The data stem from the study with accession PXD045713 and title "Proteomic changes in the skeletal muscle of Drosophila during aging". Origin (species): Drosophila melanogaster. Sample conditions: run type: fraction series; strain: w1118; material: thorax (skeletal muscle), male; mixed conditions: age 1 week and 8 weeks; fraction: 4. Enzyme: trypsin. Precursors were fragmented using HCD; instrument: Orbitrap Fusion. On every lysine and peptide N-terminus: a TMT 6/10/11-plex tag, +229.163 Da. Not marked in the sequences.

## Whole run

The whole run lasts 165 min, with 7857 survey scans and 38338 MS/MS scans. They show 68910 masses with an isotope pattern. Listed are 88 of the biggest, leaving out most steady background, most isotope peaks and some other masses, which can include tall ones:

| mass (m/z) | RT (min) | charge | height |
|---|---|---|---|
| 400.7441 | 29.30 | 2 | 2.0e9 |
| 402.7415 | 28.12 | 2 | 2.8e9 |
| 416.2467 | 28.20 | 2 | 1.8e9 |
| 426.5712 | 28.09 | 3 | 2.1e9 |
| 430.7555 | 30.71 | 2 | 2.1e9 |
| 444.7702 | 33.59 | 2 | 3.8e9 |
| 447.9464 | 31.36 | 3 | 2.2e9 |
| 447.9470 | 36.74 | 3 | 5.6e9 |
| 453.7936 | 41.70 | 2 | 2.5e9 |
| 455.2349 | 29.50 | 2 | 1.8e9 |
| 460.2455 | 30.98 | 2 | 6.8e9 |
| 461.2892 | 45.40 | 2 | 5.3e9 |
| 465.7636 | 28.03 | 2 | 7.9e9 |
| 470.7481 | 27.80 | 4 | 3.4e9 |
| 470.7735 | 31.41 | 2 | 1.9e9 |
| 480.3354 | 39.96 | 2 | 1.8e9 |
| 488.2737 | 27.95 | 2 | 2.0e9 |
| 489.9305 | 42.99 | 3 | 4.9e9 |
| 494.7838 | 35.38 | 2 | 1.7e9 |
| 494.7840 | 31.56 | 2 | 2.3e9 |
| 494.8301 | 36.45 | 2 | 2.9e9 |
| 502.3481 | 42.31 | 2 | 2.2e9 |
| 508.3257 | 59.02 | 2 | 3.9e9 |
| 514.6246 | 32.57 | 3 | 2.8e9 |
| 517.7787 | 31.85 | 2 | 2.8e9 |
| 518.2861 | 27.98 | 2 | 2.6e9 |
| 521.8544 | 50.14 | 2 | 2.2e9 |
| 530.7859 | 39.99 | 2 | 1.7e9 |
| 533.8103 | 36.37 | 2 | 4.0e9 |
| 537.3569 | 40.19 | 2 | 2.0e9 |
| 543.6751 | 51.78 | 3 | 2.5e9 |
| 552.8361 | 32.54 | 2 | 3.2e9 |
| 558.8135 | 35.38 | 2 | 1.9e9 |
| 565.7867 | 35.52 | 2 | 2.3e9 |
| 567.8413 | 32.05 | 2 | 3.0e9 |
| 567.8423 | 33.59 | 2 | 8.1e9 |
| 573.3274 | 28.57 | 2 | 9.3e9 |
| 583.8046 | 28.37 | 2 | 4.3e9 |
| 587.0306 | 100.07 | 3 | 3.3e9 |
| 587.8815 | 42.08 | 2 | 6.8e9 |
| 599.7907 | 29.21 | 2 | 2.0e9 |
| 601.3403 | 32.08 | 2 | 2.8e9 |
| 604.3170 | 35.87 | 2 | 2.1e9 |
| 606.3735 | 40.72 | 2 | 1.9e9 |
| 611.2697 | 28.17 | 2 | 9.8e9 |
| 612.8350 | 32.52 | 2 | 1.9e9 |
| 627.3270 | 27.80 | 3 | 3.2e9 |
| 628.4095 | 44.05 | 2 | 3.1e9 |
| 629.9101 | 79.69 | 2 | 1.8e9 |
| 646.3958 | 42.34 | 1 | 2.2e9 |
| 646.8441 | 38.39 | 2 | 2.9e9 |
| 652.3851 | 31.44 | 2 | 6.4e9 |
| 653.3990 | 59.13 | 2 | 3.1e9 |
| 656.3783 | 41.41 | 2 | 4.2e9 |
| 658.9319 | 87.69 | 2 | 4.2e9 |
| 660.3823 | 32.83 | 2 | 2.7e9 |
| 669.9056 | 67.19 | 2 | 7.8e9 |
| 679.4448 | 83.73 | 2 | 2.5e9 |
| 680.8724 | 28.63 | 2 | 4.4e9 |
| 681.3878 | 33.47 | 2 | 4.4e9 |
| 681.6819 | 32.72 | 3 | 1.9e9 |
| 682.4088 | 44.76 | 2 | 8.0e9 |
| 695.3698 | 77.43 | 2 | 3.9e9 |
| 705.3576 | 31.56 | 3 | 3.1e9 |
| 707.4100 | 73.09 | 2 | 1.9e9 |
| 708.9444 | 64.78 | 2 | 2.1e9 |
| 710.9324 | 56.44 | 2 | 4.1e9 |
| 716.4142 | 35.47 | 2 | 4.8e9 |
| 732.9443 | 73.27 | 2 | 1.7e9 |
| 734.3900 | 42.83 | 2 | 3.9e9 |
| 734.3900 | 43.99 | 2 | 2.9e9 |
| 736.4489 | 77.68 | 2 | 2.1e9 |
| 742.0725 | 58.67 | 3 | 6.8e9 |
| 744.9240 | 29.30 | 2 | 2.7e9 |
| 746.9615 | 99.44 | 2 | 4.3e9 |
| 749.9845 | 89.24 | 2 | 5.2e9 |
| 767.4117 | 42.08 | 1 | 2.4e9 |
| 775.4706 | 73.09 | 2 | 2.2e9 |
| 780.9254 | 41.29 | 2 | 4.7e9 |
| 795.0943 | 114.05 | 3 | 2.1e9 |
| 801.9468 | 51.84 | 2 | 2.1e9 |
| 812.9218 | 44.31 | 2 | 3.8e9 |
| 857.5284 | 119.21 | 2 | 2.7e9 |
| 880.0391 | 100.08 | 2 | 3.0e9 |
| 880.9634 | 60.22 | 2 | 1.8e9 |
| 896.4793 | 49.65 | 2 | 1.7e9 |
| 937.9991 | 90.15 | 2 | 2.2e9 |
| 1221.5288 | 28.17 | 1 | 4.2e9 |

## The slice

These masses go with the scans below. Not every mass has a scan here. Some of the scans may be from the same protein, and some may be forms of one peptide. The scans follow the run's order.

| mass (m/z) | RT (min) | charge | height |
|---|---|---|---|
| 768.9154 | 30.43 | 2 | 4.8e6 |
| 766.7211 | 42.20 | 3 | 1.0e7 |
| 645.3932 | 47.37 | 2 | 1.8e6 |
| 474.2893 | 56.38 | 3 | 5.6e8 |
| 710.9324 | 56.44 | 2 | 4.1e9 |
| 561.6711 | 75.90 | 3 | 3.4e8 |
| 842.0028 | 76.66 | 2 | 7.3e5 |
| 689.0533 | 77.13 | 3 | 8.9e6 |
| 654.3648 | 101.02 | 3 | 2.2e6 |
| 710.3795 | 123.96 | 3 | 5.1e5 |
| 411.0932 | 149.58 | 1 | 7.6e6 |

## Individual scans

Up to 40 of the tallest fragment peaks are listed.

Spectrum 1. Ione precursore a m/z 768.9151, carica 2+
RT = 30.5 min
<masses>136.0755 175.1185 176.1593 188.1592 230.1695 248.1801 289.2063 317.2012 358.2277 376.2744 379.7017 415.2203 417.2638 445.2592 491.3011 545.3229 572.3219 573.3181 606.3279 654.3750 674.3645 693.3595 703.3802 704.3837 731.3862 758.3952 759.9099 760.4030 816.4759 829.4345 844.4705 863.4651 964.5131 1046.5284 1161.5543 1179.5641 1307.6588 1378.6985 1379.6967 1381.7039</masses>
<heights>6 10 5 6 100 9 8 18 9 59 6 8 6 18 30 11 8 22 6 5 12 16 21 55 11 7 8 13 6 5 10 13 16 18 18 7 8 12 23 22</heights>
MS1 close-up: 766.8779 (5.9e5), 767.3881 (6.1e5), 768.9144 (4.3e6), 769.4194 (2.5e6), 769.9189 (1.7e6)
What it could be: {"SQQTGLSDDK": 0.99}
Protein: Nuak family kinase, isoform M (Nuak, A0A6H2EG35)
Explained peaks: 230.1695 is tag ion, 289.2063 is a1, 317.2012 is b1, 376.2744 is y1, 417.2638 is a2, 445.2592 is b2, 491.3011 is y2, 545.3229 is a3, 573.3181 is b3, 606.3279 is y3, 674.3645 is b4, 693.3595 is y4, 731.3862 is b5, 759.9099 is precursor-H2O 2+, 760.4030 is precursor-NH3 2+, 816.4759 is a6, 844.4705 is b6, 863.4651 is y6, 964.5131 is y7, 1046.5284 is b8, 1161.5543 is b9

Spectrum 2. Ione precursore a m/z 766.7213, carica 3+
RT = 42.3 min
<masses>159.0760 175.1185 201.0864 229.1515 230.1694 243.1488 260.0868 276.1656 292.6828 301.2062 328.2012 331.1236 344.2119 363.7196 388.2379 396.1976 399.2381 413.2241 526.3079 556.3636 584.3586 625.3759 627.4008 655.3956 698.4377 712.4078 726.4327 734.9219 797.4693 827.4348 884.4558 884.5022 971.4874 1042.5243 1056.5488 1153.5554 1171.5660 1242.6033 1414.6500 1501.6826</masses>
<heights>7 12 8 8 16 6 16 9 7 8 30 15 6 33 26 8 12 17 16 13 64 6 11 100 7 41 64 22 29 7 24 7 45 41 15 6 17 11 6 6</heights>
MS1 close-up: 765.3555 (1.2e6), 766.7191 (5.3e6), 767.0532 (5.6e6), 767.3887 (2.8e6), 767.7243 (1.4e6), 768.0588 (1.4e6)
What it could be: {"ASPVAAASGDAEASGDSVLHTR": 0.99}
Protein: Ubiquitin-like-conjugating enzyme ATG3 (Atg3, Q9VVS6)
Explained peaks: 159.0760 is AS internal, 175.1185 is y1, 201.0864 is AE internal, 230.1694 is tag ion, 260.0868 is SGD internal, 276.1656 is y2, 301.2062 is b1, 331.1236 is ASGD internal, 388.2379 is b2, 396.1976 is y3-NH3, 413.2241 is y3, 526.3079 is y4, 556.3636 is a4, 584.3586 is b4, 625.3759 is y5, 627.4008 is a5, 655.3956 is b5, 698.4377 is a6, 712.4078 is y6, 726.4327 is b6, 797.4693 is b7, 827.4348 is y7, 884.4558 is y8, 884.5022 is b8, 971.4874 is y9, 1042.5243 is y10, 1056.5488 is b10, 1153.5554 is y11-H2O, 1171.5660 is y11, 1242.6033 is y12, 1414.6500 is y14, 1501.6826 is y15

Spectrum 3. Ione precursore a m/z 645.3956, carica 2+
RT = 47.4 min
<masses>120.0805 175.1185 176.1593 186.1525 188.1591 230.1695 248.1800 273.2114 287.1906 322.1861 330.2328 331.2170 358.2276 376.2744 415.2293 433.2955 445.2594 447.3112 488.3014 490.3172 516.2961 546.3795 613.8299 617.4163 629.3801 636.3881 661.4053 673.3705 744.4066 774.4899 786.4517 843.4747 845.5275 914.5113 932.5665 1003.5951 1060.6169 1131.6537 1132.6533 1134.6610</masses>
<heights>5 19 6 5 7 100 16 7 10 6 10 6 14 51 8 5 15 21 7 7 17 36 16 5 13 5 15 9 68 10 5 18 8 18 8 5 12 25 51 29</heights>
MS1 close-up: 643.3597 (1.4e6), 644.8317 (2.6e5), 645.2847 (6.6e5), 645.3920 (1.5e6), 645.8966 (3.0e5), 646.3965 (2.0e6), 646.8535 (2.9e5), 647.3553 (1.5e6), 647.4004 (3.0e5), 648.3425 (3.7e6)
What it could be: {"GASALDVAK": 0.99}
Protein: Phosphate carrier protein, mitochondrial (Mpcp1, Q7JUS9)
Explained peaks: 230.1695 is tag ion, 287.1906 is b1, 330.2328 is a2, 358.2276 is b2, 376.2744 is y1, 445.2594 is b3, 447.3112 is y2, 488.3014 is a4, 516.2961 is b4, 546.3795 is y3, 629.3801 is b5, 636.3881 is precursor-H2O 2+, 661.4053 is y4, 744.4066 is b6, 774.4899 is y5, 843.4747 is b7, 845.5275 is y6, 914.5113 is b8, 932.5665 is y7, 1003.5951 is y8

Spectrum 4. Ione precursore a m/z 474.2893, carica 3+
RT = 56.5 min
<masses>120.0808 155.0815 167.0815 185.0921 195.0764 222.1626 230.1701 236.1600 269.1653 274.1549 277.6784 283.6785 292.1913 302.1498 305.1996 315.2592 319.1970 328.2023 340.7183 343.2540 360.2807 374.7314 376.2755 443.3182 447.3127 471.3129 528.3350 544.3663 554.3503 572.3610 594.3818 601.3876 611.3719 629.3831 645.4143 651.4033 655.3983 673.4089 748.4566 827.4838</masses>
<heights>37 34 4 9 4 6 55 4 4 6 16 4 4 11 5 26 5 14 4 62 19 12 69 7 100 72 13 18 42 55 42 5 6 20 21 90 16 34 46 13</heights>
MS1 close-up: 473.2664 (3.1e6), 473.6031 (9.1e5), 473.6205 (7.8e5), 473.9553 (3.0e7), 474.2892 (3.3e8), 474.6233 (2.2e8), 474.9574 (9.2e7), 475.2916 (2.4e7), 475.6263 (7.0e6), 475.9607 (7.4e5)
What it could be: {"IQTTPGFAK": 0.99}
Protein: Phosphate carrier protein, mitochondrial (Mpcp1, Q7JUS9)
Explained peaks: 120.0808 is immonium F, 155.0815 is PG internal, 230.1701 is tag ion, 302.1498 is PGF internal, 315.2592 is a1, 343.2540 is b1, 374.7314 is y5 2+, 376.2755 is y1, 443.3182 is a2, 447.3127 is y2, 471.3129 is b2, 544.3663 is a3, 554.3503 is b3-H2O, 572.3610 is b3, 594.3818 is y3, 645.4143 is a4, 651.4033 is y4, 655.3983 is b4-H2O, 673.4089 is b4, 748.4566 is y5, 827.4838 is b6

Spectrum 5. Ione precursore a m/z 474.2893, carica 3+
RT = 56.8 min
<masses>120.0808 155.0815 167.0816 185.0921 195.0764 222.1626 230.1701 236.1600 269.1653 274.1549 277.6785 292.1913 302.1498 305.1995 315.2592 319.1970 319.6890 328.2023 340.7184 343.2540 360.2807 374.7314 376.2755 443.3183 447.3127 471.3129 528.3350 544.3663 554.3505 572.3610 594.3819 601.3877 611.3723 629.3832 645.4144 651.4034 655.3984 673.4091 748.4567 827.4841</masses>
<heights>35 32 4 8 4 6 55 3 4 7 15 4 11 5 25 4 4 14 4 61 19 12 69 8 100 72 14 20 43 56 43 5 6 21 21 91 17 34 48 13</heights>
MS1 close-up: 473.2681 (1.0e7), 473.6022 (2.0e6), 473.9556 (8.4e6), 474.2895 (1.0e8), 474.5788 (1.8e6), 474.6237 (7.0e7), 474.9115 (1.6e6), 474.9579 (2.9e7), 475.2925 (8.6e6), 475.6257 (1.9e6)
The same precursor as scan 4 and at about the same time. Recurring here: that scan's b4, b6, y1, y2, y3, y4, y5 and y5 2+.
What it could be: {"IQTTPGFAK": 0.99}
Protein: Phosphate carrier protein, mitochondrial (Mpcp1, Q7JUS9)
Explained peaks: 120.0808 is immonium F, 155.0815 is PG internal, 230.1701 is tag ion, 302.1498 is PGF internal, 315.2592 is a1, 343.2540 is b1, 374.7314 is y5 2+, 376.2755 is y1, 443.3183 is a2, 447.3127 is y2, 471.3129 is b2, 544.3663 is a3, 554.3505 is b3-H2O, 572.3610 is b3, 594.3819 is y3, 645.4144 is a4, 651.4034 is y4, 655.3984 is b4-H2O, 673.4091 is b4, 748.4567 is y5, 827.4841 is b6

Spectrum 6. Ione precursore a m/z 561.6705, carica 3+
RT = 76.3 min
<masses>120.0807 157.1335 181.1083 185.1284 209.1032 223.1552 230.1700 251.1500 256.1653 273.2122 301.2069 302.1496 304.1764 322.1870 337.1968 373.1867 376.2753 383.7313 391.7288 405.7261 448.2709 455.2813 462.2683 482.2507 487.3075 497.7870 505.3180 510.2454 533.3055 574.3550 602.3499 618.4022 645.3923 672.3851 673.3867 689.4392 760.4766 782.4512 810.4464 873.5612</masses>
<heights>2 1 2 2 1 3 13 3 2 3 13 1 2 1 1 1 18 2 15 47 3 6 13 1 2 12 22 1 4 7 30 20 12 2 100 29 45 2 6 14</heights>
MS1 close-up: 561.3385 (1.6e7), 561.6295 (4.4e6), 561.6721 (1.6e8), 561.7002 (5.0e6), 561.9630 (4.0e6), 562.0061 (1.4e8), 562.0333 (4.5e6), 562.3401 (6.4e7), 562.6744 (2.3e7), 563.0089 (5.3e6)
What it could be: {"APGFAHLAALEK": 0.99}
Protein: Complex I-49kD (ND-49, Q9V4E0)
Explained peaks: 120.0807 is immonium F, 157.1335 is LA-CO internal, 181.1083 is AH-CO internal, 185.1284 is LA internal, 209.1032 is AH internal, 223.1552 is HL-CO internal, 230.1700 is tag ion, 251.1500 is HL internal, 256.1653 is LAA internal, 273.2122 is a1, 301.2069 is b1, 302.1496 is PGF internal, 322.1870 is AHL internal, 373.1867 is PGFA internal, 376.2753 is y1, 405.7261 is b6 2+, 455.2813 is b3, 462.2683 is b7 2+, 487.3075 is y2-H2O, 497.7870 is b8 2+, 505.3180 is y2, 510.2454 is PGFAH internal, 533.3055 is b9 2+, 574.3550 is a4, 602.3499 is b4, 618.4022 is y3, 645.3923 is a5, 673.3867 is b5, 689.4392 is y4, 760.4766 is y5, 782.4512 is a6, 810.4464 is b6, 873.5612 is y6

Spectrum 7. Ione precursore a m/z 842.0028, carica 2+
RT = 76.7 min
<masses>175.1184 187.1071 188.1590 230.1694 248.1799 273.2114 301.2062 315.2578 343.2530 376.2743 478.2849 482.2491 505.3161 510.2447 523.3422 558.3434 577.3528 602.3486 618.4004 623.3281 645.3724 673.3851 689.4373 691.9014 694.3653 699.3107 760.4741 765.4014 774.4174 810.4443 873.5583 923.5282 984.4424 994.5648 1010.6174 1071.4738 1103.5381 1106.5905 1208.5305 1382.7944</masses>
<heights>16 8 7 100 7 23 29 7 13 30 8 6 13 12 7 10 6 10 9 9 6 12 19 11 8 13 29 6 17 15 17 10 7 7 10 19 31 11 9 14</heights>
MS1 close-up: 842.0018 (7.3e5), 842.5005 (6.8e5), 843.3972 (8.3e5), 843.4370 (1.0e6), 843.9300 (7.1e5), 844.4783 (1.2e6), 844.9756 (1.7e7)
The same neutral mass as scan 6, in a different charge state and at about the same time. Recurring here: scan 6's b5, b6, y1, y2, y3, y4, y5 and y6.
What it could be: {"APGFAHLAALEK": 0.99}
Protein: Complex I-49kD (ND-49, Q9V4E0)
Explained peaks: 230.1694 is tag ion, 273.2114 is a1, 301.2062 is b1, 376.2743 is y1, 505.3161 is y2, 510.2447 is PGFAH internal, 602.3486 is b4, 618.4004 is y3, 623.3281 is PGFAHL internal, 673.3851 is b5, 689.4373 is y4, 691.9014 is y11 2+, 760.4741 is y5, 810.4443 is b6, 873.5583 is y6, 923.5282 is b7, 994.5648 is b8, 1010.6174 is y7, 1382.7944 is y11

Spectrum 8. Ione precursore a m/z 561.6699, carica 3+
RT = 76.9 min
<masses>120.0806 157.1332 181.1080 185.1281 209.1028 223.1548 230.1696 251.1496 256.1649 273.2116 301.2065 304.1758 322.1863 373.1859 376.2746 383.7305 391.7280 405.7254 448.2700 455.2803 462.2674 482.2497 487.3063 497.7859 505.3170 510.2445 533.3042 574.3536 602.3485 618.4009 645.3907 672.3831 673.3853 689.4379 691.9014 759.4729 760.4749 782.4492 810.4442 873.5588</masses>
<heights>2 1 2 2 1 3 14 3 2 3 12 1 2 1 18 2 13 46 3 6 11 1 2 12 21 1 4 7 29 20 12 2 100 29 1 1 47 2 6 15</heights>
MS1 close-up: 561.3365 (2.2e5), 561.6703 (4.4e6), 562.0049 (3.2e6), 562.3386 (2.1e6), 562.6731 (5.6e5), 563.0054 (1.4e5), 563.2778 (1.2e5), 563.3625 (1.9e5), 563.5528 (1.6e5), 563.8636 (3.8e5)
The same precursor as scan 6. Shared peaks include scan 6's b8 2+, b9 2+, y1, y2, y3, y4, y5 and y6.
What it could be: {"APGFAHLAALEK": 0.99}
Protein: Complex I-49kD (ND-49, Q9V4E0)
Explained peaks: 120.0806 is immonium F, 157.1332 is LA-CO internal, 181.1080 is AH-CO internal, 185.1281 is LA internal, 209.1028 is AH internal, 223.1548 is HL-CO internal, 230.1696 is tag ion, 251.1496 is HL internal, 256.1649 is LAA internal, 273.2116 is a1, 301.2065 is b1, 322.1863 is AHL internal, 373.1859 is PGFA internal, 376.2746 is y1, 405.7254 is b6 2+, 455.2803 is b3, 462.2674 is b7 2+, 487.3063 is y2-H2O, 497.7859 is b8 2+, 505.3170 is y2, 510.2445 is PGFAH internal, 533.3042 is b9 2+, 574.3536 is a4, 602.3485 is b4, 618.4009 is y3, 645.3907 is a5, 673.3853 is b5, 689.4379 is y4, 691.9014 is y11 2+, 760.4749 is y5, 782.4492 is a6, 810.4442 is b6, 873.5588 is y6

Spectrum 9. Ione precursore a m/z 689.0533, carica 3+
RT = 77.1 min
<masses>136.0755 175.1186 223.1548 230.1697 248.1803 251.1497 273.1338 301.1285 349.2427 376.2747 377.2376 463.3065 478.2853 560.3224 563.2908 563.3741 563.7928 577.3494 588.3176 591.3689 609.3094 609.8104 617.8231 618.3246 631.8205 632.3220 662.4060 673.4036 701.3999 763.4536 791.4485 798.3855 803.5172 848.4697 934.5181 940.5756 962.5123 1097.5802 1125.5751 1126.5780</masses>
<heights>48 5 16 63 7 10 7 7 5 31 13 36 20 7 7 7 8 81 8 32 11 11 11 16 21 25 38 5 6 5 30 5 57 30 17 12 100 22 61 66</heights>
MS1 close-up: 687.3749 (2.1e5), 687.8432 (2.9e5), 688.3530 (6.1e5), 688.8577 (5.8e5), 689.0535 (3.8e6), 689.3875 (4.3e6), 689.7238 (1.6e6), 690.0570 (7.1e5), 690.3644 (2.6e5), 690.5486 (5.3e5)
What it could be: {"FTIAEGNYHIINSK": 0.99}
Protein: Muscle-specific protein 300 kDa, isoform G (Msp300, M9MRJ4)
Explained peaks: 136.0755 is immonium Y, 223.1548 is y2-H2O 2+, 230.1697 is tag ion, 251.1497 is HI internal, 273.1338 is YH-CO internal, 301.1285 is YH internal, 349.2427 is a1, 376.2747 is y1, 377.2376 is b1, 463.3065 is y2, 478.2853 is b2, 560.3224 is y3-NH3, 563.3741 is a3, 577.3494 is y3, 591.3689 is b3, 631.8205 is b9 2+, 632.3220 is b9 2+ isotope, 662.4060 is b4, 673.4036 is y4-NH3, 763.4536 is a5, 791.4485 is b5, 803.5172 is y5, 848.4697 is b6, 934.5181 is a7, 940.5756 is y6, 962.5123 is b7, 1097.5802 is a8, 1125.5751 is b8, 1126.5780 is b8 isotope

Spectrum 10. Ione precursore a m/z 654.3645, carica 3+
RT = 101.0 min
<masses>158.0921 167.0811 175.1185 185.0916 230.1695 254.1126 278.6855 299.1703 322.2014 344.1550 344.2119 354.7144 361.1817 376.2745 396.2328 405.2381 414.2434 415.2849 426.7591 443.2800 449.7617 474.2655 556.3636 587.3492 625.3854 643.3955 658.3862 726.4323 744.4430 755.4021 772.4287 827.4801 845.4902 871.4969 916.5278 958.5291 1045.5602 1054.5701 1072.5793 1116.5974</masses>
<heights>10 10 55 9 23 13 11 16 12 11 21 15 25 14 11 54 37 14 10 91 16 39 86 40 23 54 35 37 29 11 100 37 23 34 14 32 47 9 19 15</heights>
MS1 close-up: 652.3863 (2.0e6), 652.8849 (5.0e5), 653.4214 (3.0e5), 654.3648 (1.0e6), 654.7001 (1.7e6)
What it could be: {"NVLSTTASSVNALIADR": 0.99}
Protein: FI19420p1 (Dmel\CG1737, Q9VZ00)
Explained peaks: 158.0921 is y1-NH3, 175.1185 is y1, 230.1695 is tag ion, 299.1703 is NAL internal, 344.1550 is y3-NH3, 344.2119 is b1, 361.1817 is y3, 415.2849 is a2, 443.2800 is b2, 474.2655 is y4, 556.3636 is b3, 587.3492 is y5, 625.3854 is b4-H2O, 643.3955 is b4, 658.3862 is y6, 726.4323 is b5-H2O, 744.4430 is b5, 755.4021 is y7-NH3, 772.4287 is y7, 827.4801 is b6-H2O, 845.4902 is b6, 871.4969 is y8, 916.5278 is b7, 958.5291 is y9, 1045.5602 is y10, 1072.5793 is b9-H2O, 1116.5974 is y11

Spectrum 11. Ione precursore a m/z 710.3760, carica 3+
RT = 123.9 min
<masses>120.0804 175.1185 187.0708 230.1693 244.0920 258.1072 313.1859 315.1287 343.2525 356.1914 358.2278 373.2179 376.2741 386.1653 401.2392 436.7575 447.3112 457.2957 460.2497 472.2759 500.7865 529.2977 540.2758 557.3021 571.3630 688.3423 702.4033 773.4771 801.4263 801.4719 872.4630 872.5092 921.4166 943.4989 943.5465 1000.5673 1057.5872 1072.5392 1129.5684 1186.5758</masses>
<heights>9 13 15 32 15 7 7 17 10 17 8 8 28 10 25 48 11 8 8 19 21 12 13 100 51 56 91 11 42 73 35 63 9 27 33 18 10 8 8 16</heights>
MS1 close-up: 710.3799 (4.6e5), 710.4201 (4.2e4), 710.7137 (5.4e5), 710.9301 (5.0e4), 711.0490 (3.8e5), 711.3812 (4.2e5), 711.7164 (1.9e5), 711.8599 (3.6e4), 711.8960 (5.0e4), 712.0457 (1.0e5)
What it could be: {"ILDMVAAGGEAALMPSPTR": 0.90}
Protein: Nuak family kinase, isoform M (Nuak, A0A6H2EG35)
Explained peaks: 175.1185 is y1, 187.0708 is GE internal, 230.1693 is tag ion, 244.0920 is GGE internal, 258.1072 is GEA internal, 315.1287 is AGGE internal, 343.2525 is b1, 356.1914 is y3-NH3, 373.2179 is y3, 460.2497 is y4, 540.2758 is y5-NH3, 557.3021 is y5, 571.3630 is b3, 688.3423 is y6, 702.4033 is b4, 773.4771 is a5, 801.4263 is y7, 801.4719 is b5, 872.4630 is y8, 872.5092 is b6, 943.4989 is y9, 943.5465 is b7, 1000.5673 is b8, 1057.5872 is b9, 1072.5392 is y10, 1129.5684 is y11, 1186.5758 is y12

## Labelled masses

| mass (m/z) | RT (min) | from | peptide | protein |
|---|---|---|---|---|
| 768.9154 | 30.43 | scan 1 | SQQTGLSDDK | Nuak |
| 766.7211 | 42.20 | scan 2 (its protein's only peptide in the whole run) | ASPVAAASGDAEASGDSVLHTR | Atg3 (rests on one peptide) |
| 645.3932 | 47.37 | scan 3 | GASALDVAK | Mpcp1 |
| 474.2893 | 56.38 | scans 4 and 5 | IQTTPGFAK | Mpcp1 |
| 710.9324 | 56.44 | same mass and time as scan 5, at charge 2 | IQTTPGFAK | Mpcp1 |
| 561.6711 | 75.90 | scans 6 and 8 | APGFAHLAALEK | ND-49 |
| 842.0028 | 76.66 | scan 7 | APGFAHLAALEK | ND-49 |
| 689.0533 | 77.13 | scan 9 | FTIAEGNYHIINSK | Msp300 |
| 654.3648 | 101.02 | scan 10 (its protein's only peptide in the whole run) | NVLSTTASSVNALIADR | FI19420p1 (Q9VZ00) (rests on one peptide) |
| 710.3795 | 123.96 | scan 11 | ILDMVAAGGEAALMPSPTR | Nuak |
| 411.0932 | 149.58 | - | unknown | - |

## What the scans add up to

- Scans 1 and 11: 2 peptides of Nuak family kinase, isoform M (Nuak, A0A6H2EG35). These scans cover residues 402-420 and 2173-2182 of its 2803 residues.
- Scans 3, 4 and 5: 2 peptides of Phosphate carrier protein, mitochondrial (Mpcp1, Q7JUS9). These scans cover residues 200-208 and 306-314 of its 374 residues.